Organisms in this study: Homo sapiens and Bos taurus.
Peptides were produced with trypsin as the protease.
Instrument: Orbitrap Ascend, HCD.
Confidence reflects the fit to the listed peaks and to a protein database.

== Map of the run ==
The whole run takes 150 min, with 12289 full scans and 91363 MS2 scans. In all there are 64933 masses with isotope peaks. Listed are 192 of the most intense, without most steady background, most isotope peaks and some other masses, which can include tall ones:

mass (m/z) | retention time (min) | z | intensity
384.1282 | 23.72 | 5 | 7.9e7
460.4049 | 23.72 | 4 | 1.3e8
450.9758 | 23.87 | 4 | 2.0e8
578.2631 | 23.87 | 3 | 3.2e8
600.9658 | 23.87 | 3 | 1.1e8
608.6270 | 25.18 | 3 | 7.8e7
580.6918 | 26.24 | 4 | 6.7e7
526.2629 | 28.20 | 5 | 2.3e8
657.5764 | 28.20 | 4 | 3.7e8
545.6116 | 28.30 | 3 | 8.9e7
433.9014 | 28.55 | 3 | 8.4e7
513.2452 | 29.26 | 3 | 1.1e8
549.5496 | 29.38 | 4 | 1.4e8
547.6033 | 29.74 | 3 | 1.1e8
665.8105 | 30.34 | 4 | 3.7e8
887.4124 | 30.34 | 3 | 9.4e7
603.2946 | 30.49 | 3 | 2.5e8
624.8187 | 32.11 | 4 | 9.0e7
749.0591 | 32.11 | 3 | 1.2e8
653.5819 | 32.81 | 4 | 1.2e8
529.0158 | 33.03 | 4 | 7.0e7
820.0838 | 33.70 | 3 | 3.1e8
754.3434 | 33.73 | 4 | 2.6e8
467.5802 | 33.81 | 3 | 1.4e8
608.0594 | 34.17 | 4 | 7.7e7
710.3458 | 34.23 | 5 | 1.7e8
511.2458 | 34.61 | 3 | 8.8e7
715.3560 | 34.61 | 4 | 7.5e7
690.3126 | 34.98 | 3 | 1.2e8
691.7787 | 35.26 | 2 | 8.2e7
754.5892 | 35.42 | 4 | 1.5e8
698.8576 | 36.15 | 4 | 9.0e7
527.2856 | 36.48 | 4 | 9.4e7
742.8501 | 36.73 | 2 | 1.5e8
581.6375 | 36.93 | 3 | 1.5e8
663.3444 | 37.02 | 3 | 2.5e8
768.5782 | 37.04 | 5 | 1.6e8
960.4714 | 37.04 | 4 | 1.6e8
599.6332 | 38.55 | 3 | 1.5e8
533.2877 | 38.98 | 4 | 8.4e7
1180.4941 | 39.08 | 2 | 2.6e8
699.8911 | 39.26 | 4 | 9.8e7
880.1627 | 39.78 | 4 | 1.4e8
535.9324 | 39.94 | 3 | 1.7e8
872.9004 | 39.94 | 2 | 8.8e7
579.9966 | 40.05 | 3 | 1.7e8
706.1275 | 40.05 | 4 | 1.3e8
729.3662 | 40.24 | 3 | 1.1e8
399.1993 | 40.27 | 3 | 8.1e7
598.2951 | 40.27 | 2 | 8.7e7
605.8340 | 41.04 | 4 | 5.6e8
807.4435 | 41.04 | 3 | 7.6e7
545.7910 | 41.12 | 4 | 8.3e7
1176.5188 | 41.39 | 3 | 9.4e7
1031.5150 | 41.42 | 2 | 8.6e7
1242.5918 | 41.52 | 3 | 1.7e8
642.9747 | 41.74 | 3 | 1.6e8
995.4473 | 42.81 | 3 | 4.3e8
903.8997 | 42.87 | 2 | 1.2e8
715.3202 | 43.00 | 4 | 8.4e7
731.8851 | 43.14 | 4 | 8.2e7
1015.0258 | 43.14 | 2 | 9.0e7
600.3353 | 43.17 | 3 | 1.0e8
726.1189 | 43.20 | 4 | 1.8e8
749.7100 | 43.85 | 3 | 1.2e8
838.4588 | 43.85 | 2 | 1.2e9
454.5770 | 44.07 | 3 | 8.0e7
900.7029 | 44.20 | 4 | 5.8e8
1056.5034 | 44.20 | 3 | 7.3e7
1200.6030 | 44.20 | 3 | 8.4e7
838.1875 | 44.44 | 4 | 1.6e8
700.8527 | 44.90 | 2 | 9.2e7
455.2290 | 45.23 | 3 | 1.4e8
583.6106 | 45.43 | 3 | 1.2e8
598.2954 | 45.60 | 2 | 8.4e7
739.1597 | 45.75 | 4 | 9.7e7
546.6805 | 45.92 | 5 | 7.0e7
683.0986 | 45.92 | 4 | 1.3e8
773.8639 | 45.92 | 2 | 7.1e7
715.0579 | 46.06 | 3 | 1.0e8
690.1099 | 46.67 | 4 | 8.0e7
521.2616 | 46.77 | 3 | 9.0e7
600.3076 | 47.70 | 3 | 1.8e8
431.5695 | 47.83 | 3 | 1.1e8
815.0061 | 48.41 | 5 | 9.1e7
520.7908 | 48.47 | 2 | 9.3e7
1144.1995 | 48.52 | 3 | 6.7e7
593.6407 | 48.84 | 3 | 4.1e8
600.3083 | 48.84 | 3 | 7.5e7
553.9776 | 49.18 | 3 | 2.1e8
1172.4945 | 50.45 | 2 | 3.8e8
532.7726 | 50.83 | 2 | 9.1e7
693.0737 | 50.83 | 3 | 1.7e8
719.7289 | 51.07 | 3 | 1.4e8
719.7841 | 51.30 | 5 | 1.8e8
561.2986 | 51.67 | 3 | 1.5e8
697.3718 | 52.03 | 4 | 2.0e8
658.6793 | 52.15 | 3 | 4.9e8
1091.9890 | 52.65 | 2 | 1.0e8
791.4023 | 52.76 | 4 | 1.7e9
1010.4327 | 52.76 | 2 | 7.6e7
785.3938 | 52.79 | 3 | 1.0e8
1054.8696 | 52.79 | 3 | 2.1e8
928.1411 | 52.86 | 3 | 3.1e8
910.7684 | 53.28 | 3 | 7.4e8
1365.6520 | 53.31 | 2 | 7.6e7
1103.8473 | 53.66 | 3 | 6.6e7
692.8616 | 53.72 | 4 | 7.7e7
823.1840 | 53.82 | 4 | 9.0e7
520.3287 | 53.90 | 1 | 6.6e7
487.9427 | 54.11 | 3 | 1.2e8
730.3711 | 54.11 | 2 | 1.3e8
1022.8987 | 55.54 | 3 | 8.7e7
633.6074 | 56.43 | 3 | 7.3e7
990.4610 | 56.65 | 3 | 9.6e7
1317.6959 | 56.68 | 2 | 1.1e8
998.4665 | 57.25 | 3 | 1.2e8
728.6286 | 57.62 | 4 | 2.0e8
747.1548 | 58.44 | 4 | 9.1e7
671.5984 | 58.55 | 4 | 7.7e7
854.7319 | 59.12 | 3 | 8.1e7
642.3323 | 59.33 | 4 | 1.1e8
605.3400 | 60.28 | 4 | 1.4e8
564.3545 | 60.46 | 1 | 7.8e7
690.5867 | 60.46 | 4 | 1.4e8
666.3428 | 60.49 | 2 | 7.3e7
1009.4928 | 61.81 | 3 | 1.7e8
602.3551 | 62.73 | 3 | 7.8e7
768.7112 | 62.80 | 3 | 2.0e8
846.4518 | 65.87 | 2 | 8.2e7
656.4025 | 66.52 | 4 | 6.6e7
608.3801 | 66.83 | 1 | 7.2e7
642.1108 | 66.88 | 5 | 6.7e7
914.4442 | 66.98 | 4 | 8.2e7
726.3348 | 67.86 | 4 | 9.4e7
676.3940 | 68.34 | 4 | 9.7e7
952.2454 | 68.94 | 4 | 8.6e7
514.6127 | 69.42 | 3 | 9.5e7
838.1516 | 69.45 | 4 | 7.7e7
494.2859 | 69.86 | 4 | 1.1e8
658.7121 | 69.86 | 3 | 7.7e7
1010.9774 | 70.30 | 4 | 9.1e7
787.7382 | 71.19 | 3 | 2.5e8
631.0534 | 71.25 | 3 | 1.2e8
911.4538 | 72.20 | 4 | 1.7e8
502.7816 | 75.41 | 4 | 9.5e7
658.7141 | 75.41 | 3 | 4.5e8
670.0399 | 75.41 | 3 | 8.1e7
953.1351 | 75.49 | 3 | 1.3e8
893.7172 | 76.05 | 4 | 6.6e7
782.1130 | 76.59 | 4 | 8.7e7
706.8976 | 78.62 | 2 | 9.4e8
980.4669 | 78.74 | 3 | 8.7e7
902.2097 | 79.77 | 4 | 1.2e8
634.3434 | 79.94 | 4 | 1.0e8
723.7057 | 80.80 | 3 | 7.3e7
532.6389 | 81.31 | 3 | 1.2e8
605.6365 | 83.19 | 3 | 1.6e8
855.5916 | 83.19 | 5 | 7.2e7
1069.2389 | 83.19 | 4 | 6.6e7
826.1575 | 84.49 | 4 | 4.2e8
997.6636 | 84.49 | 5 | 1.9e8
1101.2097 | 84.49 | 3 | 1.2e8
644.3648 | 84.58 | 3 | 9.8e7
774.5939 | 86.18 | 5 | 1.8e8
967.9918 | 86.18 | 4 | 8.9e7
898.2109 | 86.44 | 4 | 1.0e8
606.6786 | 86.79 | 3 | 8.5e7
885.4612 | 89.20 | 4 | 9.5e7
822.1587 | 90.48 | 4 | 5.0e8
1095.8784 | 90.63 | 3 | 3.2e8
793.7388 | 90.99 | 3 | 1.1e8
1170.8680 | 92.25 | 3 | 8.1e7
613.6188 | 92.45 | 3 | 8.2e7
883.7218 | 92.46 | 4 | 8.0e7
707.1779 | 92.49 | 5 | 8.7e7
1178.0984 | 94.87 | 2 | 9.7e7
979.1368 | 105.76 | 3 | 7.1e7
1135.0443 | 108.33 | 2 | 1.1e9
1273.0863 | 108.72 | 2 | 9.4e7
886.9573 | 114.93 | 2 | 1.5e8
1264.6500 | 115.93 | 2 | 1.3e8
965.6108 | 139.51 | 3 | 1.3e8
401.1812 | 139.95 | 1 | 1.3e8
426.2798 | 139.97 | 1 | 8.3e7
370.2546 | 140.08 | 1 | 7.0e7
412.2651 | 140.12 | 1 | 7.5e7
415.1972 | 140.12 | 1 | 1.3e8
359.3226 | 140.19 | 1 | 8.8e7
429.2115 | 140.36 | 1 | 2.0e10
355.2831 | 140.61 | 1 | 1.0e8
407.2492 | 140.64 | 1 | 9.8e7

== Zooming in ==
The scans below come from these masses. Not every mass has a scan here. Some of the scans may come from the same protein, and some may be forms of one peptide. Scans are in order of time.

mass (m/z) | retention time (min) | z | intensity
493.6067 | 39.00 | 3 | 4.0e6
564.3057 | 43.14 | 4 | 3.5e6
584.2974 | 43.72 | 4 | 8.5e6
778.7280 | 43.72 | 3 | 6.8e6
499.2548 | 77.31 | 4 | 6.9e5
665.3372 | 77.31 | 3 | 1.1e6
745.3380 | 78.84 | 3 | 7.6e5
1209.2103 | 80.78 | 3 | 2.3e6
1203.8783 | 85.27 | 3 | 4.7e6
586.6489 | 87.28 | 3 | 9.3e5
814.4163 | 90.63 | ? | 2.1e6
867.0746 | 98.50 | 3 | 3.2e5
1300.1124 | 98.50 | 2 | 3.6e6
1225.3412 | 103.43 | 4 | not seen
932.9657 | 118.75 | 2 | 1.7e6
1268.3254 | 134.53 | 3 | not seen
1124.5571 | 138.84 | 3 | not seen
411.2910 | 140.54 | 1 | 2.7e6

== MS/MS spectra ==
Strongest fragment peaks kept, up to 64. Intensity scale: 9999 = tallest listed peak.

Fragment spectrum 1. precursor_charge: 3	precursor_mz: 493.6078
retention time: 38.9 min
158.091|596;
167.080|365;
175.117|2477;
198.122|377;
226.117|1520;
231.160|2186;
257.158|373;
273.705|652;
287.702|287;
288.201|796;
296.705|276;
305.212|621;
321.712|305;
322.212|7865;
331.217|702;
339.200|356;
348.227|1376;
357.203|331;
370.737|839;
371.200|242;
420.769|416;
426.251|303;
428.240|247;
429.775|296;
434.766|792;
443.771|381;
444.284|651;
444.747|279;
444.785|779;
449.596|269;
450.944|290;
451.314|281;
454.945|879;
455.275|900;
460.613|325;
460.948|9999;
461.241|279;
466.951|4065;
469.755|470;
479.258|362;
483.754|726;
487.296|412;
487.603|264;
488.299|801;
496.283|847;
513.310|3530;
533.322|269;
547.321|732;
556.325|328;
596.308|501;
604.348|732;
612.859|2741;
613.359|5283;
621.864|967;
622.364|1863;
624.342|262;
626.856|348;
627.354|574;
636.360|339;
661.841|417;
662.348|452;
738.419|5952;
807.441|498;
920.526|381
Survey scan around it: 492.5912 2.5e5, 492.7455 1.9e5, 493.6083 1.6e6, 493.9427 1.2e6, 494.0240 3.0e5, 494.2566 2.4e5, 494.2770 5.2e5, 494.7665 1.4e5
Candidate sequences:
1. (tmtpro)-RLS(ph)PQPQIR - very high, 99%
Fragment assignments:
158.091|596 y1-NH3;
167.080|365 n/a;
175.117|2477 y1;
198.122|377 internal PQ-CO;
226.117|1520 internal PQ;
231.160|2186 b1(2+);
257.158|373 y4(2+);
273.705|652 n/a;
287.702|287 b2(2+);
288.201|796 y2;
296.705|276 n/a;
305.212|621 whole tag;
321.712|305 n/a;
322.212|7865 b3-H3PO4(2+);
331.217|702 n/a;
339.200|356 internal PQI;
348.227|1376 n/a;
357.203|331 n/a;
370.737|839 b4-H3PO4(2+);
371.200|242 b3(2+);
420.769|416 n/a;
426.251|303 n/a;
428.240|247 n/a;
429.775|296 n/a;
434.766|792 b5-H3PO4(2+);
443.771|381 n/a;
444.284|651 n/a;
444.747|279 n/a;
444.785|779 n/a;
449.596|269 n/a;
450.944|290 n/a;
451.314|281 n/a;
454.945|879 n/a;
455.275|900 n/a;
460.613|325 n/a;
460.948|9999 precursor-H3PO4(3+);
461.241|279 n/a;
466.951|4065 n/a;
469.755|470 n/a;
479.258|362 n/a;
483.754|726 b5(2+);
487.296|412 n/a;
487.603|264 precursor-H2O(3+);
488.299|801 n/a;
496.283|847 y4-NH3;
513.310|3530 y4;
533.322|269 n/a;
547.321|732 b7-H3PO4(2+);
556.325|328 n/a;
596.308|501 b7(2+);
604.348|732 n/a;
612.859|2741 n/a;
613.359|5283 n/a;
621.864|967 n/a;
622.364|1863 n/a;
624.342|262 y5-NH3;
626.856|348 n/a;
627.354|574 n/a;
636.360|339 n/a;
661.841|417 n/a;
662.348|452 n/a;
738.419|5952 y6;
807.441|498 y7-H3PO4;
920.526|381 y8-H3PO4

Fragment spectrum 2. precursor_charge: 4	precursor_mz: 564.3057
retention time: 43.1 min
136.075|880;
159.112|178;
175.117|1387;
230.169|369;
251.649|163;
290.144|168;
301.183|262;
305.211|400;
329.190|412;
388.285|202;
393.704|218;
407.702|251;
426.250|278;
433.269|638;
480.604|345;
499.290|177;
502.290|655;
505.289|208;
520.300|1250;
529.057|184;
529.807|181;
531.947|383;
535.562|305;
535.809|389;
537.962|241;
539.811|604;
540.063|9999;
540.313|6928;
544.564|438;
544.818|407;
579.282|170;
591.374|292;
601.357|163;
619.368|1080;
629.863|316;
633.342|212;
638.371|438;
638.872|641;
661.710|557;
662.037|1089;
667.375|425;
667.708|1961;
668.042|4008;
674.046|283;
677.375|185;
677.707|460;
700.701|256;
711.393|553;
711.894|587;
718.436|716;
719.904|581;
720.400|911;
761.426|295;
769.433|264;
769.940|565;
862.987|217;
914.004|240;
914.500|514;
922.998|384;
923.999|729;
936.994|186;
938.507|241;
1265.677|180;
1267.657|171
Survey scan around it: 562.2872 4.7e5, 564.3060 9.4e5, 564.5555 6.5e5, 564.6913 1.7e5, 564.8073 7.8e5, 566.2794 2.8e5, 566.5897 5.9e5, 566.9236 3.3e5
Candidate sequences:
1. (tmtpro)-QSVVYGGK(tmtpro)S(ph)TIRDR - moderate, 70%
2. (tmtpro)-QSVVYGGK(tmtpro)ST(ph)IRDR - very low, 30%
Too few site-determining ions to place the modification firmly.
Fragment assignments (best match):
136.075|880 imm. Y;
159.112|178 n/a;
175.117|1387 y1;
230.169|369 n/a;
251.649|163 n/a;
290.144|168 y2;
301.183|262 n/a;
305.211|400 whole tag;
329.190|412 n/a;
388.285|202 n/a;
393.704|218 n/a;
407.702|251 n/a;
426.250|278 n/a;
433.269|638 b1;
480.604|345 n/a;
499.290|177 n/a;
502.290|655 b2-H2O;
505.289|208 n/a;
520.300|1250 b2;
529.057|184 n/a;
529.807|181 n/a;
531.947|383 n/a;
535.562|305 n/a;
535.809|389 n/a;
537.962|241 n/a;
539.811|604 precursor-H3PO4(4+);
540.063|9999 n/a;
540.313|6928 n/a;
544.564|438 n/a;
544.818|407 n/a;
579.282|170 n/a;
591.374|292 a3;
601.357|163 b3-H2O;
619.368|1080 b3;
629.863|316 n/a;
633.342|212 n/a;
638.371|438 y9-H3PO4(2+);
638.872|641 y9-H3PO4(2+)+i;
661.710|557 n/a;
662.037|1089 n/a;
667.375|425 n/a;
667.708|1961 n/a;
668.042|4008 n/a;
674.046|283 n/a;
677.375|185 n/a;
677.707|460 n/a;
700.701|256 n/a;
711.393|553 n/a;
711.894|587 n/a;
718.436|716 b4;
719.904|581 y10-H3PO4(2+);
720.400|911 y10-H3PO4(2+)+i;
761.426|295 n/a;
769.433|264 y11-H3PO4(2+);
769.940|565 n/a;
862.987|217 n/a;
914.004|240 n/a;
914.500|514 n/a;
922.998|384 n/a;
923.999|729 n/a;
936.994|186 n/a;
938.507|241 n/a;
1265.677|180 n/a;
1267.657|171 n/a

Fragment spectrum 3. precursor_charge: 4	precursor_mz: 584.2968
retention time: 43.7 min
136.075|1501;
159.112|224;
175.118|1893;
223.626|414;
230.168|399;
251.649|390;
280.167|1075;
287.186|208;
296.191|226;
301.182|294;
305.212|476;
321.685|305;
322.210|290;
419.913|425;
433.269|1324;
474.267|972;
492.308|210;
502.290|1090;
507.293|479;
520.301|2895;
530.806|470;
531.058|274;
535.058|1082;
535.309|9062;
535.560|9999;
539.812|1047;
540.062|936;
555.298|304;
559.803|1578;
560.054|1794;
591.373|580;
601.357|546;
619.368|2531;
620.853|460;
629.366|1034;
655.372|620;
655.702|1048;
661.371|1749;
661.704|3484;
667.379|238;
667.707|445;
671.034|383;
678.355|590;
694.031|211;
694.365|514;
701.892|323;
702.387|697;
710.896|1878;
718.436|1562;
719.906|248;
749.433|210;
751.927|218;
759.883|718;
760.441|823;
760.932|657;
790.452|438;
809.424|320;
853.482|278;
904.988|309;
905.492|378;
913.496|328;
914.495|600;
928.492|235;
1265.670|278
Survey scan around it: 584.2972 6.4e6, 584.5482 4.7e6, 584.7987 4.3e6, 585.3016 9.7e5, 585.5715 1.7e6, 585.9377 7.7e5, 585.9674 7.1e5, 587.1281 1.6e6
Candidate sequences:
1. (tmtpro)-QSVVYGGK(tmtpro)S(ph)T(ph)IRDR - high, 95%
Fragment assignments:
136.075|1501 imm. Y;
159.112|224 n/a;
175.118|1893 y1;
223.626|414 y3(2+);
230.168|399 n/a;
251.649|390 n/a;
280.167|1075 y4(2+);
287.186|208 n/a;
296.191|226 n/a;
301.182|294 n/a;
305.212|476 whole tag;
321.685|305 y5-H3PO4(2+);
322.210|290 n/a;
419.913|425 n/a;
433.269|1324 b1;
474.267|972 n/a;
492.308|210 a2;
502.290|1090 b2-H2O;
507.293|479 n/a;
520.301|2895 b2;
530.806|470 n/a;
531.058|274 n/a;
535.058|1082 n/a;
535.309|9062 n/a;
535.560|9999 n/a;
539.812|1047 n/a;
540.062|936 n/a;
555.298|304 n/a;
559.803|1578 precursor-H3PO4(4+);
560.054|1794 precursor-H3PO4(4+)+i;
591.373|580 a3;
601.357|546 b3-H2O;
619.368|2531 b3;
620.853|460 n/a;
629.366|1034 n/a;
655.372|620 n/a;
655.702|1048 n/a;
661.371|1749 n/a;
661.704|3484 n/a;
667.379|238 n/a;
667.707|445 n/a;
671.034|383 n/a;
678.355|590 y9-H3PO4(2+);
694.031|211 n/a;
694.365|514 n/a;
701.892|323 n/a;
702.387|697 n/a;
710.896|1878 n/a;
718.436|1562 b4;
719.906|248 n/a;
749.433|210 n/a;
751.927|218 n/a;
759.883|718 y10-H3PO4(2+);
760.441|823 n/a;
760.932|657 n/a;
790.452|438 n/a;
809.424|320 y11-H3PO4(2+);
853.482|278 n/a;
904.988|309 n/a;
905.492|378 n/a;
913.496|328 n/a;
914.495|600 n/a;
928.492|235 n/a;
1265.670|278 n/a

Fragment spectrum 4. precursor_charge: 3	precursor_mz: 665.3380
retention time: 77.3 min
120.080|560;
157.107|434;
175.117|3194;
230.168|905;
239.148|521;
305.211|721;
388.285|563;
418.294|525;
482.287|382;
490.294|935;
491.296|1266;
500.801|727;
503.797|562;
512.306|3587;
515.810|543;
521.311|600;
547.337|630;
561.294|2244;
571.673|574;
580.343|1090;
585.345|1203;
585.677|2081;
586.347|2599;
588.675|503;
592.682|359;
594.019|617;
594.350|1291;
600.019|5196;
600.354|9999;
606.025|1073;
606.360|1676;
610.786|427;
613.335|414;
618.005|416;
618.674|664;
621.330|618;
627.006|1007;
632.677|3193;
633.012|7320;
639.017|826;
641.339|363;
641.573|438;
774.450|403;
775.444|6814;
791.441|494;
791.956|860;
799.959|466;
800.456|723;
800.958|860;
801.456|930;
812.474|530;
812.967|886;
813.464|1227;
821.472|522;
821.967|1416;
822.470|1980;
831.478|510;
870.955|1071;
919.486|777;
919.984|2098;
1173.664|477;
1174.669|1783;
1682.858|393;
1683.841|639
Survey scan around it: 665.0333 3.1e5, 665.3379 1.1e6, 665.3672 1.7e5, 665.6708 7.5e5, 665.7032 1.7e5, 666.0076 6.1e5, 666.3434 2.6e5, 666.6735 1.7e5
Candidate sequences:
1. (tmtpro)-LELDVRS(ph)VTS(ph)VRR - moderate, 80%
2. (tmtpro)-LELDVRS(ph)VT(ph)SVRR - very low, 10%
3. (tmtpro)-LELDVRSVT(ph)S(ph)VRR - very low, 10%
Too few site-determining ions to place the modification firmly.
Fragment assignments (best match):
120.080|560 n/a;
157.107|434 y1-H2O;
175.117|3194 y1;
230.168|905 n/a;
239.148|521 n/a;
305.211|721 whole tag;
388.285|563 n/a;
418.294|525 b1;
482.287|382 n/a;
490.294|935 n/a;
491.296|1266 n/a;
500.801|727 n/a;
503.797|562 n/a;
512.306|3587 n/a;
515.810|543 b6(2+);
521.311|600 n/a;
547.337|630 b2;
561.294|2244 y9-H3PO4(2+);
571.673|574 n/a;
580.343|1090 n/a;
585.345|1203 n/a;
585.677|2081 n/a;
586.347|2599 n/a;
588.675|503 n/a;
592.682|359 n/a;
594.019|617 n/a;
594.350|1291 n/a;
600.019|5196 n/a;
600.354|9999 y5-H3PO4;
606.025|1073 n/a;
606.360|1676 n/a;
610.786|427 n/a;
613.335|414 n/a;
618.005|416 n/a;
618.674|664 n/a;
621.330|618 n/a;
627.006|1007 n/a;
632.677|3193 precursor-H3PO4(3+);
633.012|7320 n/a;
639.017|826 n/a;
641.339|363 n/a;
641.573|438 n/a;
774.450|403 n/a;
775.444|6814 b4;
791.441|494 n/a;
791.956|860 n/a;
799.959|466 n/a;
800.456|723 n/a;
800.958|860 n/a;
801.456|930 n/a;
812.474|530 n/a;
812.967|886 n/a;
813.464|1227 n/a;
821.472|522 n/a;
821.967|1416 n/a;
822.470|1980 n/a;
831.478|510 n/a;
870.955|1071 n/a;
919.486|777 n/a;
919.984|2098 n/a;
1173.664|477 n/a;
1174.669|1783 n/a;
1682.858|393 n/a;
1683.841|639 n/a

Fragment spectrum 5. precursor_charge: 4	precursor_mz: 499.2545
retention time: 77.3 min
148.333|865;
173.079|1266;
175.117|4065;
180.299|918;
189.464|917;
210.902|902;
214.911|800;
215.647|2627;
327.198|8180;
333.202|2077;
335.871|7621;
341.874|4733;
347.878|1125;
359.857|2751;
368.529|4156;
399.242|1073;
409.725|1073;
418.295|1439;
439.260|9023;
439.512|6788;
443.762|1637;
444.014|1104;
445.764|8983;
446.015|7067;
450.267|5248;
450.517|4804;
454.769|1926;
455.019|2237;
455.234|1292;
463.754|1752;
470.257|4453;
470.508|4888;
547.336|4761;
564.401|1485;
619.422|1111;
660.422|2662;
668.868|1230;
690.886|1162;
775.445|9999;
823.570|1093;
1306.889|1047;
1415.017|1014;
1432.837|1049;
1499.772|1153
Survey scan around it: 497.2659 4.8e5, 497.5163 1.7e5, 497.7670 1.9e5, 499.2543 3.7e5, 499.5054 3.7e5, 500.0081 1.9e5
Candidate sequences:
1. (tmtpro)-LELDVRS(ph)VTS(ph)VRR - low, 60%
2. (tmtpro)-LELDVRSVT(ph)S(ph)VRR - very low, 25%
3. (tmtpro)-LELDVRS(ph)VT(ph)SVRR - very low, 10%
Too few site-determining ions to place the modification firmly.
Fragment assignments (best match):
148.333|865 n/a;
173.079|1266 n/a;
175.117|4065 y1;
180.299|918 n/a;
189.464|917 n/a;
210.902|902 n/a;
214.911|800 n/a;
215.647|2627 y3(2+);
327.198|8180 n/a;
333.202|2077 n/a;
335.871|7621 n/a;
341.874|4733 n/a;
347.878|1125 n/a;
359.857|2751 n/a;
368.529|4156 n/a;
399.242|1073 n/a;
409.725|1073 n/a;
418.295|1439 b1;
439.260|9023 n/a;
439.512|6788 n/a;
443.762|1637 n/a;
444.014|1104 n/a;
445.764|8983 n/a;
446.015|7067 n/a;
450.267|5248 n/a;
450.517|4804 n/a;
454.769|1926 n/a;
455.019|2237 n/a;
455.234|1292 n/a;
463.754|1752 n/a;
470.257|4453 n/a;
470.508|4888 n/a;
547.336|4761 b2;
564.401|1485 n/a;
619.422|1111 n/a;
660.422|2662 b3;
668.868|1230 n/a;
690.886|1162 n/a;
775.445|9999 b4;
823.570|1093 n/a;
1306.889|1047 n/a;
1415.017|1014 n/a;
1432.837|1049 n/a;
1499.772|1153 n/a

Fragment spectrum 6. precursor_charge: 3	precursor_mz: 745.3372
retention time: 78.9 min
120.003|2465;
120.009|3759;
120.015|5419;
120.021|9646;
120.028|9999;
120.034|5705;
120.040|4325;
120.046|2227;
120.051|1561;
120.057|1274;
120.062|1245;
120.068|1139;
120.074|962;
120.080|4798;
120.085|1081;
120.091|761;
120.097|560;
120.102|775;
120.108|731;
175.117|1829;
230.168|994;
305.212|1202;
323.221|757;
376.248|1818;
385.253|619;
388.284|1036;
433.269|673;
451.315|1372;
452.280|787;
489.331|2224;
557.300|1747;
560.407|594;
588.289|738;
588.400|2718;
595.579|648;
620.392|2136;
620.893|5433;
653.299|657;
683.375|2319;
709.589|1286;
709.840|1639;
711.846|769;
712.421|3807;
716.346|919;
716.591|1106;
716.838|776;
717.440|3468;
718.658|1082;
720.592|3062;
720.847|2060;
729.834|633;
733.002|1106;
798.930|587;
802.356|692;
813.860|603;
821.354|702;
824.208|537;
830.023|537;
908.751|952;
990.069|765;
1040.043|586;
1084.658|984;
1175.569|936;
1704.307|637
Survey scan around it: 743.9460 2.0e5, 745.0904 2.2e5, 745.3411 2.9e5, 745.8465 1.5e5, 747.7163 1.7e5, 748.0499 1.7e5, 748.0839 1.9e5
Candidate sequences:
1. (tmtpro)-AGT(ph)GMC(cam)PASWRSQLGDR - high, 85%
2. none of these - very low, 15%
Fragment assignments:
120.003|2465 n/a;
120.009|3759 n/a;
120.015|5419 n/a;
120.021|9646 n/a;
120.028|9999 n/a;
120.034|5705 n/a;
120.040|4325 n/a;
120.046|2227 n/a;
120.051|1561 n/a;
120.057|1274 n/a;
120.062|1245 n/a;
120.068|1139 n/a;
120.074|962 n/a;
120.080|4798 n/a;
120.085|1081 n/a;
120.091|761 n/a;
120.097|560 n/a;
120.102|775 n/a;
120.108|731 n/a;
175.117|1829 y1;
230.168|994 n/a;
305.212|1202 whole tag;
323.221|757 n/a;
376.248|1818 b1;
385.253|619 n/a;
388.284|1036 n/a;
433.269|673 b2;
451.315|1372 n/a;
452.280|787 n/a;
489.331|2224 n/a;
557.300|1747 n/a;
560.407|594 n/a;
588.289|738 y10(2+);
588.400|2718 n/a;
595.579|648 n/a;
620.392|2136 n/a;
620.893|5433 n/a;
653.299|657 b4-H2O;
683.375|2319 n/a;
709.589|1286 n/a;
709.840|1639 n/a;
711.846|769 n/a;
712.421|3807 n/a;
716.346|919 n/a;
716.591|1106 n/a;
716.838|776 y12(2+);
717.440|3468 n/a;
718.658|1082 n/a;
720.592|3062 n/a;
720.847|2060 n/a;
729.834|633 n/a;
733.002|1106 n/a;
798.930|587 n/a;
802.356|692 b5;
813.860|603 n/a;
821.354|702 n/a;
824.208|537 n/a;
830.023|537 n/a;
908.751|952 n/a;
990.069|765 n/a;
1040.043|586 n/a;
1084.658|984 n/a;
1175.569|936 y10;
1704.307|637 n/a

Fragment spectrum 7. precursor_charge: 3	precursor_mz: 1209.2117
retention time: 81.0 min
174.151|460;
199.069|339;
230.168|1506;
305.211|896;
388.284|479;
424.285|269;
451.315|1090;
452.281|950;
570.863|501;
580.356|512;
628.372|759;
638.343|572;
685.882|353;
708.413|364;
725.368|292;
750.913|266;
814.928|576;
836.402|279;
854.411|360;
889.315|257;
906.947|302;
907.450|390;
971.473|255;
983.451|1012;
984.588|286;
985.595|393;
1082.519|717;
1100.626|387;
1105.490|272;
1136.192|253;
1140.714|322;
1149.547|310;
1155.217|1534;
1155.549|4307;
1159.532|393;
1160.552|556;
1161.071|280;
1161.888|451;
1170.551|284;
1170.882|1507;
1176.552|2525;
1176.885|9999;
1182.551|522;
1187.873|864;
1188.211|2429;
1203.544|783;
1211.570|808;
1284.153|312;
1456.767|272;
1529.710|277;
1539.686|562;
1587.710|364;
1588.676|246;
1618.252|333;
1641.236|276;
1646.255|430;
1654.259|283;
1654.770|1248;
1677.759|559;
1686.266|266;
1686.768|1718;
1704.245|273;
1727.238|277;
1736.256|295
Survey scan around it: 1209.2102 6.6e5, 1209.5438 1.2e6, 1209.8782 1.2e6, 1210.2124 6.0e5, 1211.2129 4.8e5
Candidate sequences:
1. (tmtpro)-FGESEEVEM(ox)EVES(ph)DEEDDK(tmtpro)QEK(tmtpro) - very high, 99%
Fragment assignments:
174.151|460 n/a;
199.069|339 n/a;
230.168|1506 n/a;
305.211|896 whole tag;
388.284|479 n/a;
424.285|269 a1;
451.315|1090 y1;
452.281|950 b1;
570.863|501 y4(2+);
580.356|512 y2;
628.372|759 y5(2+);
638.343|572 b3;
685.882|353 y6(2+);
708.413|364 y3;
725.368|292 b4;
750.913|266 n/a;
814.928|576 y8(2+);
836.402|279 b5-H2O;
854.411|360 b5;
889.315|257 n/a;
906.947|302 y10-H3PO4(2+);
907.450|390 y10-H3PO4(2+)+i;
971.473|255 y11-H3PO4(2+);
983.451|1012 b6;
984.588|286 n/a;
985.595|393 n/a;
1082.519|717 b7;
1100.626|387 n/a;
1105.490|272 n/a;
1136.192|253 n/a;
1140.714|322 y4;
1149.547|310 n/a;
1155.217|1534 n/a;
1155.549|4307 n/a;
1159.532|393 n/a;
1160.552|556 n/a;
1161.071|280 n/a;
1161.888|451 n/a;
1170.551|284 n/a;
1170.882|1507 n/a;
1176.552|2525 precursor-H3PO4(3+);
1176.885|9999 precursor-H3PO4(3+)+i;
1182.551|522 n/a;
1187.873|864 precursor-CH4SO(3+);
1188.211|2429 precursor-CH4SO(3+)+i;
1203.544|783 precursor-NH3(3+);
1211.570|808 b8;
1284.153|312 n/a;
1456.767|272 n/a;
1529.710|277 n/a;
1539.686|562 n/a;
1587.710|364 n/a;
1588.676|246 n/a;
1618.252|333 n/a;
1641.236|276 n/a;
1646.255|430 n/a;
1654.259|283 n/a;
1654.770|1248 n/a;
1677.759|559 n/a;
1686.266|266 n/a;
1686.768|1718 n/a;
1704.245|273 n/a;
1727.238|277 n/a;
1736.256|295 n/a

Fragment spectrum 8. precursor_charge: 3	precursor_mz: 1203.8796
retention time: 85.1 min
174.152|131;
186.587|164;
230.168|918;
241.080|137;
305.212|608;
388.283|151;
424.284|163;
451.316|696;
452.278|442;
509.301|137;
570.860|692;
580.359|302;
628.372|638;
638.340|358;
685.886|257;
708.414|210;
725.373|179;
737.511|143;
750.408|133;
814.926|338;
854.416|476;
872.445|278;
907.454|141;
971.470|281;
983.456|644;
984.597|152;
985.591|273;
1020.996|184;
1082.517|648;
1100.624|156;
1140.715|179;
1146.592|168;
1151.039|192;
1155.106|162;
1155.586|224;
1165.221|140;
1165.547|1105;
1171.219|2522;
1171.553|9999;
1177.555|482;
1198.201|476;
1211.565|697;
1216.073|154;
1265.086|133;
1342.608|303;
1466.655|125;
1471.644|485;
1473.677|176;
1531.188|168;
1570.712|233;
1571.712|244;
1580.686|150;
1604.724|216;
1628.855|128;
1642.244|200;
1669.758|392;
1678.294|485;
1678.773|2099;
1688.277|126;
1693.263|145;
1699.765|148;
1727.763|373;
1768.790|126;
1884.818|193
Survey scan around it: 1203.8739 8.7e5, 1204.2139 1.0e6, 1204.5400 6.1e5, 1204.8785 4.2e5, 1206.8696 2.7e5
Compared with scan 7, this peptide measures about 16.00 Da lighter. The peaks in common include that scan's y1, y2, y3, y4, y4(2+), y5(2+), y6(2+) and y8(2+).
Candidate sequences:
1. (tmtpro)-FGESEEVEMEVES(ph)DEEDDK(tmtpro)QEK(tmtpro) - very high, 99%
Fragment assignments:
174.152|131 n/a;
186.587|164 n/a;
230.168|918 n/a;
241.080|137 n/a;
305.212|608 whole tag;
388.283|151 n/a;
424.284|163 a1;
451.316|696 y1;
452.278|442 b1;
509.301|137 b2;
570.860|692 y4(2+);
580.359|302 y2;
628.372|638 y5(2+);
638.340|358 b3;
685.886|257 y6(2+);
708.414|210 y3;
725.373|179 b4;
737.511|143 n/a;
750.408|133 y7(2+);
814.926|338 y8(2+);
854.416|476 b5;
872.445|278 y9(2+);
907.454|141 n/a;
971.470|281 y11-H3PO4(2+);
983.456|644 b6;
984.597|152 n/a;
985.591|273 n/a;
1020.996|184 y12-H3PO4(2+);
1082.517|648 b7;
1100.624|156 n/a;
1140.715|179 y4;
1146.592|168 n/a;
1151.039|192 y14-H3PO4(2+);
1155.106|162 n/a;
1155.586|224 n/a;
1165.221|140 n/a;
1165.547|1105 n/a;
1171.219|2522 precursor-H3PO4(3+);
1171.553|9999 precursor-H3PO4(3+)+i;
1177.555|482 n/a;
1198.201|476 precursor-NH3(3+);
1211.565|697 b8;
1216.073|154 n/a;
1265.086|133 y16-H3PO4(2+);
1342.608|303 b9;
1466.655|125 b20-H3PO4(2+);
1471.644|485 b10;
1473.677|176 n/a;
1531.188|168 b21-H3PO4(2+);
1570.712|233 b11;
1571.712|244 b11+i;
1580.686|150 n/a;
1604.724|216 n/a;
1628.855|128 y8;
1642.244|200 n/a;
1669.758|392 n/a;
1678.294|485 n/a;
1678.773|2099 n/a;
1688.277|126 n/a;
1693.263|145 n/a;
1699.765|148 b12;
1727.763|373 n/a;
1768.790|126 b13-H3PO4;
1884.818|193 n/a

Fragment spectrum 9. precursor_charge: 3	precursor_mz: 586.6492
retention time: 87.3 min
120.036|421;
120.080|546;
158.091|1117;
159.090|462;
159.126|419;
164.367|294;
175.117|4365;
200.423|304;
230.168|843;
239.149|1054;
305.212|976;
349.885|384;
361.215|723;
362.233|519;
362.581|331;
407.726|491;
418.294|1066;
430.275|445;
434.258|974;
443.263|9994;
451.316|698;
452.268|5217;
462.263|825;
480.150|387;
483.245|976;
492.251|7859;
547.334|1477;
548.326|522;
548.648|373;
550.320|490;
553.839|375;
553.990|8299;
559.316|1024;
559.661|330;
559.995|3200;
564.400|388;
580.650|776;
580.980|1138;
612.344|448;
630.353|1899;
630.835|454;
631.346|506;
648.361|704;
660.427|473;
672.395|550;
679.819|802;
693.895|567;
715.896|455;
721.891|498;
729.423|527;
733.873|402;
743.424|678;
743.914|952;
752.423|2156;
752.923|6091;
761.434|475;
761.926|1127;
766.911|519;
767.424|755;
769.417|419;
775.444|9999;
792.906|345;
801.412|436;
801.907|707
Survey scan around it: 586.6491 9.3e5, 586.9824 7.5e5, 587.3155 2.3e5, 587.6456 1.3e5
Candidate sequences:
1. (tmtpro)-LELDVRS(ph)VTSVR - very high, 98%
Fragment assignments:
120.036|421 n/a;
120.080|546 n/a;
158.091|1117 y1-NH3;
159.090|462 n/a;
159.126|419 n/a;
164.367|294 n/a;
175.117|4365 y1;
200.423|304 n/a;
230.168|843 n/a;
239.149|1054 n/a;
305.212|976 whole tag;
349.885|384 n/a;
361.215|723 y3;
362.233|519 n/a;
362.581|331 n/a;
407.726|491 n/a;
418.294|1066 b1;
430.275|445 n/a;
434.258|974 n/a;
443.263|9994 y8-H3PO4(2+);
451.316|698 n/a;
452.268|5217 n/a;
462.263|825 y4;
480.150|387 n/a;
483.245|976 y8-H2O(2+);
492.251|7859 y8(2+);
547.334|1477 b2;
548.326|522 n/a;
548.648|373 n/a;
550.320|490 b7-H3PO4(2+);
553.839|375 n/a;
553.990|8299 precursor-H3PO4(3+);
559.316|1024 n/a;
559.661|330 n/a;
559.995|3200 n/a;
564.400|388 n/a;
580.650|776 precursor-H2O(3+);
580.980|1138 precursor-H2O(3+)+i;
612.344|448 n/a;
630.353|1899 y6-H3PO4;
630.835|454 n/a;
631.346|506 n/a;
648.361|704 n/a;
660.427|473 n/a;
672.395|550 n/a;
679.819|802 n/a;
693.895|567 b10-H3PO4(2+);
715.896|455 n/a;
721.891|498 n/a;
729.423|527 n/a;
733.873|402 b10-H2O(2+);
743.424|678 b11-H3PO4(2+);
743.914|952 n/a;
752.423|2156 n/a;
752.923|6091 n/a;
761.434|475 n/a;
761.926|1127 n/a;
766.911|519 n/a;
767.424|755 n/a;
769.417|419 n/a;
775.444|9999 b4;
792.906|345 n/a;
801.412|436 n/a;
801.907|707 n/a

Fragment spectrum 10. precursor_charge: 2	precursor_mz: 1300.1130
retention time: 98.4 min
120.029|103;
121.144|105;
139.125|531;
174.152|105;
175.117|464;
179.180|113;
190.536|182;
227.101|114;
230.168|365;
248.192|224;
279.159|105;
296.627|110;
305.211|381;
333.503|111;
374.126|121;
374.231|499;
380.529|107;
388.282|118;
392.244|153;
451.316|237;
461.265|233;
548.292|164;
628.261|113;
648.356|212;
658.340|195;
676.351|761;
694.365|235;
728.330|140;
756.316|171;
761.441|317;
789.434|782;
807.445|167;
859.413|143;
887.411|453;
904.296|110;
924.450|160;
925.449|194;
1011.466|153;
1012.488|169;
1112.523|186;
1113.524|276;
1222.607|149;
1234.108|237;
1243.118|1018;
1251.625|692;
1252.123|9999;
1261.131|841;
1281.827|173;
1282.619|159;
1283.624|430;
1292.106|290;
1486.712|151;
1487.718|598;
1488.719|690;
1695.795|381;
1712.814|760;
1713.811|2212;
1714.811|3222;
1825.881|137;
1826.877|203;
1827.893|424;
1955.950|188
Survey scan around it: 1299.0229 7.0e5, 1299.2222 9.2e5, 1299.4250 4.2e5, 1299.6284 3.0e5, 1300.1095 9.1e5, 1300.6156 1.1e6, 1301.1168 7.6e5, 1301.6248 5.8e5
Candidate sequences:
1. (tmtpro)-SS(ph)SQIPEGFGLTSGGSNYSLAR - low, 55%
2. (tmtpro)-S(ph)SSQIPEGFGLTSGGSNYSLAR - very low, 35%
3. (tmtpro)-SSS(ph)QIPEGFGLTSGGSNYSLAR - very low, 5%
Too few site-determining ions to place the modification firmly.
Fragment assignments (best match):
120.029|103 n/a;
121.144|105 n/a;
139.125|531 n/a;
174.152|105 n/a;
175.117|464 y1;
179.180|113 n/a;
190.536|182 n/a;
227.101|114 n/a;
230.168|365 n/a;
248.192|224 n/a;
279.159|105 n/a;
296.627|110 n/a;
305.211|381 whole tag;
333.503|111 n/a;
374.126|121 n/a;
374.231|499 n/a;
380.529|107 n/a;
388.282|118 n/a;
392.244|153 b1;
451.316|237 n/a;
461.265|233 b2-H3PO4;
548.292|164 b3-H3PO4;
628.261|113 b3-H2O;
648.356|212 n/a;
658.340|195 n/a;
676.351|761 b4-H3PO4;
694.365|235 n/a;
728.330|140 n/a;
756.316|171 b4-H2O;
761.441|317 n/a;
789.434|782 b5-H3PO4;
807.445|167 n/a;
859.413|143 a5;
887.411|453 b5;
904.296|110 n/a;
924.450|160 y9;
925.449|194 n/a;
1011.466|153 y10;
1012.488|169 y20-NH3(2+);
1112.523|186 y11;
1113.524|276 b7;
1222.607|149 n/a;
1234.108|237 n/a;
1243.118|1018 n/a;
1251.625|692 n/a;
1252.123|9999 n/a;
1261.131|841 n/a;
1281.827|173 n/a;
1282.619|159 y13;
1283.624|430 n/a;
1292.106|290 n/a;
1486.712|151 y15;
1487.718|598 b11;
1488.719|690 b11+i;
1695.795|381 y17-NH3;
1712.814|760 y17;
1713.811|2212 n/a;
1714.811|3222 b14-H2O;
1825.881|137 y18;
1826.877|203 y18+i;
1827.893|424 y18+2i;
1955.950|188 n/a

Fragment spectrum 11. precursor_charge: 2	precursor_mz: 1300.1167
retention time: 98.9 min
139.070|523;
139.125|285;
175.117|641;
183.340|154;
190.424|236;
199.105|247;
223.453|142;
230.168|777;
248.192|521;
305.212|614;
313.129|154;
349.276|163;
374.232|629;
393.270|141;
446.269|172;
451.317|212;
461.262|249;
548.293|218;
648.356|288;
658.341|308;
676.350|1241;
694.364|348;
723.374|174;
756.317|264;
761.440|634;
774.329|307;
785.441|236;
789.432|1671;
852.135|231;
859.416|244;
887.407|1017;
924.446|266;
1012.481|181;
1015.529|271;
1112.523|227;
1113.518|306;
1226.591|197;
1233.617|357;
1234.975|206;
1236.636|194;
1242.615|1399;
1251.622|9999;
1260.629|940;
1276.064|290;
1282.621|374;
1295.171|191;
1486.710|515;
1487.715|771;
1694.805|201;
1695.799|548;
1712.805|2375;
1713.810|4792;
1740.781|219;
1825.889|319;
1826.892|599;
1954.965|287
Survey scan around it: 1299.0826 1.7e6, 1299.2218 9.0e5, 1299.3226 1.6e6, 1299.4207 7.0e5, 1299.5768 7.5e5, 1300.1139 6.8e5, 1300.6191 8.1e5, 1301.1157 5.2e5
Candidate sequences:
1. (tmtpro)-S(ph)SSQIPEGFGLTSGGSNYSLAR - high, 85%
2. (tmtpro)-SS(ph)SQIPEGFGLTSGGSNYSLAR - very low, 10%
Too few site-determining ions to place the modification firmly.
Fragment assignments (best match):
139.070|523 n/a;
139.125|285 n/a;
175.117|641 y1;
183.340|154 n/a;
190.424|236 n/a;
199.105|247 n/a;
223.453|142 n/a;
230.168|777 n/a;
248.192|521 n/a;
305.212|614 whole tag;
313.129|154 n/a;
349.276|163 n/a;
374.232|629 n/a;
393.270|141 n/a;
446.269|172 y4;
451.317|212 n/a;
461.262|249 b2-H3PO4;
548.293|218 b3-H3PO4;
648.356|288 n/a;
658.341|308 n/a;
676.350|1241 b4-H3PO4;
694.364|348 n/a;
723.374|174 y6;
756.317|264 b4-H2O;
761.440|634 n/a;
774.329|307 b4;
785.441|236 n/a;
789.432|1671 b5-H3PO4;
852.135|231 n/a;
859.416|244 a5;
887.407|1017 b5;
924.446|266 y9;
1012.481|181 y20-NH3(2+);
1015.529|271 b7-H3PO4;
1112.523|227 y11;
1113.518|306 b7;
1226.591|197 n/a;
1233.617|357 n/a;
1234.975|206 n/a;
1236.636|194 n/a;
1242.615|1399 n/a;
1251.622|9999 n/a;
1260.629|940 n/a;
1276.064|290 n/a;
1282.621|374 y13;
1295.171|191 n/a;
1486.710|515 y15;
1487.715|771 b11;
1694.805|201 y17-H2O;
1695.799|548 y17-NH3;
1712.805|2375 y17;
1713.810|4792 y17+i;
1740.781|219 n/a;
1825.889|319 y18;
1826.892|599 y18+i;
1954.965|287 n/a

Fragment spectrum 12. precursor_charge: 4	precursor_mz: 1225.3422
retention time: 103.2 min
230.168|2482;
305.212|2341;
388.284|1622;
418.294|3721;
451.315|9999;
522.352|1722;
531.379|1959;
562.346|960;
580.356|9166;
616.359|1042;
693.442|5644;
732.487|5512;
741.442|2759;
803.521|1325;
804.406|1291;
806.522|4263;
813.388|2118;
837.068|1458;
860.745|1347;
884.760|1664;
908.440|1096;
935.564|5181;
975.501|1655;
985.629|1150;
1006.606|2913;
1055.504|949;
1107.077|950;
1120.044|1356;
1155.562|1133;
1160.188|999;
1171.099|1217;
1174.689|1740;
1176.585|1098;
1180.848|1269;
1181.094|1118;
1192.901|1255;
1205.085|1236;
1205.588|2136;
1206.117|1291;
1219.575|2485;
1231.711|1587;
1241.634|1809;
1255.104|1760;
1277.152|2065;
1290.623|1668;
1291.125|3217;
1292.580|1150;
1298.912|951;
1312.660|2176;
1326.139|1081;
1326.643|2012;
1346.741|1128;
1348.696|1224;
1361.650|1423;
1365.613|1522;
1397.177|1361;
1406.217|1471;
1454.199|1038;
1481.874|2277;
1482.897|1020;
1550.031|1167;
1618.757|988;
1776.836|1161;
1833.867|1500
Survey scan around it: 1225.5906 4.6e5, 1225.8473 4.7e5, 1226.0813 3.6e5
Candidate sequences:
1. (tmtpro)-FK(tmtpro)RPQFS(ph)PTGDC(cam)QAEAAAAANGTGGEEDDGPAAELLEK(tmtpro) - high, 90%
Fragment assignments:
230.168|2482 n/a;
305.212|2341 whole tag;
388.284|1622 n/a;
418.294|3721 n/a;
451.315|9999 y1;
522.352|1722 n/a;
531.379|1959 n/a;
562.346|960 y2-H2O;
580.356|9166 y2;
616.359|1042 y9(2+);
693.442|5644 y3;
732.487|5512 n/a;
741.442|2759 b7-H3PO4(2+);
803.521|1325 n/a;
804.406|1291 n/a;
806.522|4263 y4;
813.388|2118 b15(3+);
837.068|1458 b16(3+);
860.745|1347 b17(3+);
884.760|1664 n/a;
908.440|1096 y15-H2O(2+);
935.564|5181 y5;
975.501|1655 b11(2+);
985.629|1150 n/a;
1006.606|2913 y6;
1055.504|949 b12(2+);
1107.077|950 n/a;
1120.044|1356 n/a;
1155.562|1133 n/a;
1160.188|999 n/a;
1171.099|1217 n/a;
1174.689|1740 y8;
1176.585|1098 n/a;
1180.848|1269 n/a;
1181.094|1118 n/a;
1192.901|1255 n/a;
1205.085|1236 n/a;
1205.588|2136 n/a;
1206.117|1291 b16-H3PO4(2+);
1219.575|2485 b15(2+);
1231.711|1587 y9;
1241.634|1809 b17-H3PO4(2+);
1255.104|1760 b16(2+);
1277.152|2065 b18-H3PO4(2+);
1290.623|1668 b17(2+);
1291.125|3217 b17(2+)+i;
1292.580|1150 n/a;
1298.912|951 n/a;
1312.660|2176 b19-H3PO4(2+);
1326.139|1081 b18(2+);
1326.643|2012 b18(2+)+i;
1346.741|1128 y10;
1348.696|1224 n/a;
1361.650|1423 b19(2+);
1365.613|1522 n/a;
1397.177|1361 b20(2+);
1406.217|1471 n/a;
1454.199|1038 b21(2+);
1481.874|2277 b7-H3PO4;
1482.897|1020 n/a;
1550.031|1167 n/a;
1618.757|988 n/a;
1776.836|1161 n/a;
1833.867|1500 y15

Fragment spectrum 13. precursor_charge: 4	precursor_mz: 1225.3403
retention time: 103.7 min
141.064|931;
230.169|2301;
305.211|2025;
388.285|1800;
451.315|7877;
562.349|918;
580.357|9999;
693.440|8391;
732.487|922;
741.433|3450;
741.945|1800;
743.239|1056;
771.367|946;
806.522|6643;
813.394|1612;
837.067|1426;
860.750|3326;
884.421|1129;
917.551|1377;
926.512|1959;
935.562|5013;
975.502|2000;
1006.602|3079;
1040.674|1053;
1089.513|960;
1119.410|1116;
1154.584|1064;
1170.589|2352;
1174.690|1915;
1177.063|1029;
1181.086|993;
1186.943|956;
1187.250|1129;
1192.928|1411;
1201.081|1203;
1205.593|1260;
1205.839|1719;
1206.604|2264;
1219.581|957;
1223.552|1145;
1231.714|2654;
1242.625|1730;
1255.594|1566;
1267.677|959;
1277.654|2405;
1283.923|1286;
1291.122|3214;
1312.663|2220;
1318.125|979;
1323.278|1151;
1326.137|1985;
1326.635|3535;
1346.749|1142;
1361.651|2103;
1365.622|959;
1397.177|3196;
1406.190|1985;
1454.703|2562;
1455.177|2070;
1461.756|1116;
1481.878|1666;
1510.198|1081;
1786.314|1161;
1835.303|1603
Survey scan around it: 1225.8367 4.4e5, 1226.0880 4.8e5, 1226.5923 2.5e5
The same precursor as scan 12 and at about the same time. The peaks in common include that scan's y2, y3, y4, y5, y6, y8, y9 and y10.
Candidate sequences:
1. (tmtpro)-FK(tmtpro)RPQFS(ph)PTGDC(cam)QAEAAAAANGTGGEEDDGPAAELLEK(tmtpro) - very high, 98%
Fragment assignments:
141.064|931 n/a;
230.169|2301 n/a;
305.211|2025 whole tag;
388.285|1800 n/a;
451.315|7877 y1;
562.349|918 y2-H2O;
580.357|9999 y2;
693.440|8391 y3;
732.487|922 n/a;
741.433|3450 b7-H3PO4(2+);
741.945|1800 n/a;
743.239|1056 n/a;
771.367|946 n/a;
806.522|6643 y4;
813.394|1612 b15(3+);
837.067|1426 b16(3+);
860.750|3326 b17(3+);
884.421|1129 b18(3+);
917.551|1377 y5-H2O;
926.512|1959 b11-H3PO4(2+);
935.562|5013 y5;
975.502|2000 b11(2+);
1006.602|3079 y6;
1040.674|1053 b3;
1089.513|960 n/a;
1119.410|1116 n/a;
1154.584|1064 n/a;
1170.589|2352 b15-H3PO4(2+);
1174.690|1915 y8;
1177.063|1029 n/a;
1181.086|993 n/a;
1186.943|956 n/a;
1187.250|1129 n/a;
1192.928|1411 n/a;
1201.081|1203 n/a;
1205.593|1260 n/a;
1205.839|1719 n/a;
1206.604|2264 n/a;
1219.581|957 b15(2+);
1223.552|1145 n/a;
1231.714|2654 y9;
1242.625|1730 n/a;
1255.594|1566 n/a;
1267.677|959 n/a;
1277.654|2405 n/a;
1283.923|1286 n/a;
1291.122|3214 n/a;
1312.663|2220 b19-H3PO4(2+);
1318.125|979 n/a;
1323.278|1151 n/a;
1326.137|1985 b18(2+);
1326.635|3535 b18(2+)+i;
1346.749|1142 y10;
1361.651|2103 b19(2+);
1365.622|959 n/a;
1397.177|3196 b20(2+);
1406.190|1985 n/a;
1454.703|2562 n/a;
1455.177|2070 n/a;
1461.756|1116 y11;
1481.878|1666 b7-H3PO4;
1510.198|1081 n/a;
1786.314|1161 n/a;
1835.303|1603 n/a

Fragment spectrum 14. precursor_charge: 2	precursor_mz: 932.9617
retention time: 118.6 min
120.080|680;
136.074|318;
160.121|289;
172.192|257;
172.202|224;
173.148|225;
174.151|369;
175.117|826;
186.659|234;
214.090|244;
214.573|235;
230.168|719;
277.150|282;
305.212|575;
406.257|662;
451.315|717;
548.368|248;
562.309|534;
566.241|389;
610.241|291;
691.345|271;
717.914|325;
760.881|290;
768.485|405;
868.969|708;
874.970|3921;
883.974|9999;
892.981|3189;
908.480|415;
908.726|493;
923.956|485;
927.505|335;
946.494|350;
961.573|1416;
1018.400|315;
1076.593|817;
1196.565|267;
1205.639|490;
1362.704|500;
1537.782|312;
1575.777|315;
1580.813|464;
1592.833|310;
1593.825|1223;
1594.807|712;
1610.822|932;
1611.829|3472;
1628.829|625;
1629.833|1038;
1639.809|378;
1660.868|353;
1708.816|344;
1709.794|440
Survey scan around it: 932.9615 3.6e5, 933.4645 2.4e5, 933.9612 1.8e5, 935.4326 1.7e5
Candidate sequences:
1. (tmtpro)-TSS(ph)EDNLYLAVLR - moderate, 65%
2. (tmtpro)-TS(ph)SEDNLYLAVLR - very low, 30%
Too few site-determining ions to place the modification firmly.
Fragment assignments (best match):
120.080|680 n/a;
136.074|318 imm. Y;
160.121|289 n/a;
172.192|257 n/a;
172.202|224 n/a;
173.148|225 n/a;
174.151|369 n/a;
175.117|826 y1;
186.659|234 n/a;
214.090|244 n/a;
214.573|235 n/a;
230.168|719 n/a;
277.150|282 n/a;
305.212|575 whole tag;
406.257|662 b1;
451.315|717 n/a;
548.368|248 n/a;
562.309|534 b3-H3PO4;
566.241|389 n/a;
610.241|291 n/a;
691.345|271 b4-H3PO4;
717.914|325 n/a;
760.881|290 n/a;
768.485|405 n/a;
868.969|708 n/a;
874.970|3921 n/a;
883.974|9999 precursor-H3PO4(2+);
892.981|3189 n/a;
908.480|415 n/a;
908.726|493 n/a;
923.956|485 precursor-H2O(2+);
927.505|335 n/a;
946.494|350 n/a;
961.573|1416 y8;
1018.400|315 b6;
1076.593|817 y9;
1196.565|267 b8-H3PO4;
1205.639|490 y10;
1362.704|500 n/a;
1537.782|312 n/a;
1575.777|315 n/a;
1580.813|464 n/a;
1592.833|310 b12-H3PO4;
1593.825|1223 n/a;
1594.807|712 n/a;
1610.822|932 n/a;
1611.829|3472 n/a;
1628.829|625 n/a;
1629.833|1038 n/a;
1639.809|378 n/a;
1660.868|353 n/a;
1708.816|344 n/a;
1709.794|440 n/a

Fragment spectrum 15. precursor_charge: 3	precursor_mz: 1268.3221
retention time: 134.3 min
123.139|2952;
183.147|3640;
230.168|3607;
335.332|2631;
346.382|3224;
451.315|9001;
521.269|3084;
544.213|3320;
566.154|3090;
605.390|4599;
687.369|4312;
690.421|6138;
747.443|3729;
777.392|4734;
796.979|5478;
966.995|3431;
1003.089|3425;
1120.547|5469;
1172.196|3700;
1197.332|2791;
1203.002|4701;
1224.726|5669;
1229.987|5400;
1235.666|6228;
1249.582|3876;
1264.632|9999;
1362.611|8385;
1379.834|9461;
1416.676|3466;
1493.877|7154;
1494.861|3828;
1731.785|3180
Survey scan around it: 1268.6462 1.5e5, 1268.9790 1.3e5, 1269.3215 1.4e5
Candidate sequences:
1. (tmtpro)-SSGTAS(ph)SVAFT(ph)PLQGLEIVNPQAAEK(tmtpro)K(tmtpro) - very low, 20%
2. (tmtpro)-SS(ph)GTASSVAFT(ph)PLQGLEIVNPQAAEK(tmtpro)K(tmtpro) - very low, 10%
3. (tmtpro)-S(ph)SGTASSVAFT(ph)PLQGLEIVNPQAAEK(tmtpro)K(tmtpro) - very low, 10%
4. (tmtpro)-S(ph)SGTASS(ph)VAFTPLQGLEIVNPQAAEK(tmtpro)K(tmtpro) - very low, 10%
5. none of these - low, 50%
Too few site-determining ions to place the modification firmly.
Fragment assignments (best match):
123.139|2952 n/a;
183.147|3640 n/a;
230.168|3607 n/a;
335.332|2631 n/a;
346.382|3224 n/a;
451.315|9001 y1;
521.269|3084 n/a;
544.213|3320 n/a;
566.154|3090 n/a;
605.390|4599 n/a;
687.369|4312 n/a;
690.421|6138 y7(2+);
747.443|3729 y8(2+);
777.392|4734 b6-H3PO4;
796.979|5478 y9(2+);
966.995|3431 n/a;
1003.089|3425 y13(2+);
1120.547|5469 n/a;
1172.196|3700 y16(2+);
1197.332|2791 n/a;
1203.002|4701 n/a;
1224.726|5669 n/a;
1229.987|5400 n/a;
1235.666|6228 precursor-H3PO4(3+);
1249.582|3876 n/a;
1264.632|9999 n/a;
1362.611|8385 b11-H3PO4;
1379.834|9461 y7;
1416.676|3466 n/a;
1493.877|7154 y8;
1494.861|3828 n/a;
1731.785|3180 n/a

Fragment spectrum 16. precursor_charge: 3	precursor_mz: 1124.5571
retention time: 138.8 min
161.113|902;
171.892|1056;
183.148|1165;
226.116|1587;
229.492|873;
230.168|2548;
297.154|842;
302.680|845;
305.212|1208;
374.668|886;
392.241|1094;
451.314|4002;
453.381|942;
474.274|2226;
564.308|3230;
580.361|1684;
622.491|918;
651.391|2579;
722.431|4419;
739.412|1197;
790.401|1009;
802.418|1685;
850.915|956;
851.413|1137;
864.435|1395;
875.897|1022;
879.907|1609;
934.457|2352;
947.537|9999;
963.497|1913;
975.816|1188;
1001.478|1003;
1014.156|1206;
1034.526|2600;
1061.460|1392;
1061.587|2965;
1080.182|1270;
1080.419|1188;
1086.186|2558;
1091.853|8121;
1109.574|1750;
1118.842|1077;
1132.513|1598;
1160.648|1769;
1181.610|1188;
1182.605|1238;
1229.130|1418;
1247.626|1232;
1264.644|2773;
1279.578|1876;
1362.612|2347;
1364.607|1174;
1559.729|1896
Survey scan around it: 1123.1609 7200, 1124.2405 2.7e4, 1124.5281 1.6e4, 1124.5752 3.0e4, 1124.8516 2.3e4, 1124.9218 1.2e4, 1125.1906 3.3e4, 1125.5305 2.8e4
Candidate sequences:
1. (tmtpro)-SSGTAS(ph)SVAFT(ph)PLQGLEIVNPQAAEK(tmtpro) picked at isotope +1 - low, 40%
2. (tmtpro)-SSGTASS(ph)VAFT(ph)PLQGLEIVNPQAAEK(tmtpro) picked at isotope +1 - very low, 20%
3. (tmtpro)-SS(ph)GTASSVAFT(ph)PLQGLEIVNPQAAEK(tmtpro) picked at isotope +1 - very low, 20%
4. (tmtpro)-SSGT(ph)ASSVAFT(ph)PLQGLEIVNPQAAEK(tmtpro) picked at isotope +1 - very low, 10%
Too few site-determining ions to place the modification firmly.
Fragment assignments (best match):
161.113|902 n/a;
171.892|1056 n/a;
183.148|1165 n/a;
226.116|1587 internal PQ;
229.492|873 n/a;
230.168|2548 n/a;
297.154|842 internal PQA;
302.680|845 n/a;
305.212|1208 whole tag;
374.668|886 n/a;
392.241|1094 b1;
451.314|4002 y1;
453.381|942 n/a;
474.274|2226 y6(2+);
564.308|3230 n/a;
580.361|1684 y2;
622.491|918 n/a;
651.391|2579 y3;
722.431|4419 y4;
739.412|1197 n/a;
790.401|1009 n/a;
802.418|1685 n/a;
850.915|956 n/a;
851.413|1137 n/a;
864.435|1395 b7-H3PO4;
875.897|1022 n/a;
879.907|1609 n/a;
934.457|2352 n/a;
947.537|9999 y6;
963.497|1913 b8-H3PO4;
975.816|1188 n/a;
1001.478|1003 n/a;
1014.156|1206 n/a;
1034.526|2600 b9-H3PO4;
1061.460|1392 b8;
1061.587|2965 y7;
1080.182|1270 n/a;
1080.419|1188 n/a;
1086.186|2558 n/a;
1091.853|8121 n/a;
1109.574|1750 n/a;
1118.842|1077 n/a;
1132.513|1598 b9;
1160.648|1769 y8;
1181.610|1188 b10-H3PO4;
1182.605|1238 b10-H3PO4+i;
1229.130|1418 n/a;
1247.626|1232 n/a;
1264.644|2773 n/a;
1279.578|1876 b10;
1362.612|2347 b11-H3PO4;
1364.607|1174 n/a;
1559.729|1896 n/a

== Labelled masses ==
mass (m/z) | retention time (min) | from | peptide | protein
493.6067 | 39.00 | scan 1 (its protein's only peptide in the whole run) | (tmtpro)-RLS(ph)PQPQIR | CCDC14 (rests on one peptide)
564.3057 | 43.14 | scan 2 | (tmtpro)-QSVVYGGK(tmtpro)S(ph)TIRDR (site uncertain) | PRPF31
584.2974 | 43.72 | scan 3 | (tmtpro)-QSVVYGGK(tmtpro)S(ph)T(ph)IRDR | PRPF31
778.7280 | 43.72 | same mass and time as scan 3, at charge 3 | (tmtpro)-QSVVYGGK(tmtpro)S(ph)T(ph)IRDR | PRPF31
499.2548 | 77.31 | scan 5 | (tmtpro)-LELDVRS(ph)VTS(ph)VRR (site uncertain) | SLX9
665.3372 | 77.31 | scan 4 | (tmtpro)-LELDVRS(ph)VTS(ph)VRR (site uncertain) | SLX9
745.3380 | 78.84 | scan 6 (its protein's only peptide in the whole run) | (tmtpro)-AGT(ph)GMC(cam)PASWRSQLGDR | MYF6 (rests on one peptide)
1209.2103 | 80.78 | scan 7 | (tmtpro)-FGESEEVEM(ox)EVES(ph)DEEDDK(tmtpro)QEK(tmtpro) | SF3A1
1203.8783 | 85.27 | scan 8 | (tmtpro)-FGESEEVEMEVES(ph)DEEDDK(tmtpro)QEK(tmtpro) | SF3A1
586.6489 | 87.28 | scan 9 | (tmtpro)-LELDVRS(ph)VTSVR | SLX9
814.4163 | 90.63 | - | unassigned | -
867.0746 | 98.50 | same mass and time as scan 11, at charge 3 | (tmtpro)-S(ph)SSQIPEGFGLTSGGSNYSLAR (site uncertain) | WDR7
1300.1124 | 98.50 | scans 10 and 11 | (tmtpro)-S(ph)SSQIPEGFGLTSGGSNYSLAR (site uncertain) | WDR7
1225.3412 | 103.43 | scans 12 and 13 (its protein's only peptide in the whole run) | (tmtpro)-FK(tmtpro)RPQFS(ph)PTGDC(cam)QAEAAAAANGTGGEEDDGPAAELLEK(tmtpro) | HEATR3 (rests on one peptide)
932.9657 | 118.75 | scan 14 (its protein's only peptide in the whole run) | (tmtpro)-TSS(ph)EDNLYLAVLR (site uncertain) | PLEC (or a close relative) (rests on one peptide)
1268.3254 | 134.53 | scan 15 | (tmtpro)-SSGTAS(ph)SVAFT(ph)PLQGLEIVNPQAAEK(tmtpro)K(tmtpro) (only a guess) | PRPF31, if the peptide is right
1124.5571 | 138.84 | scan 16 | (tmtpro)-SSGTAS(ph)SVAFT(ph)PLQGLEIVNPQAAEK(tmtpro) picked at isotope +1 (site uncertain) | PRPF31
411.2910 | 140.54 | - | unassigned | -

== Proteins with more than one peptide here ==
- Scans 2, 3 and 16: 2 peptides of U4/U6 small nuclear ribonucleoprotein Prp31 (PRPF31, Q8WWY3). These scans cover residues 431-470 of its 499 residues. Scan 15 may belong here too.
- Scans 4, 5 and 9: 2 peptides of Ribosome biogenesis protein SLX9 homolog (SLX9, Q9NSI2). These scans cover residues 67-79 of its 230 residues.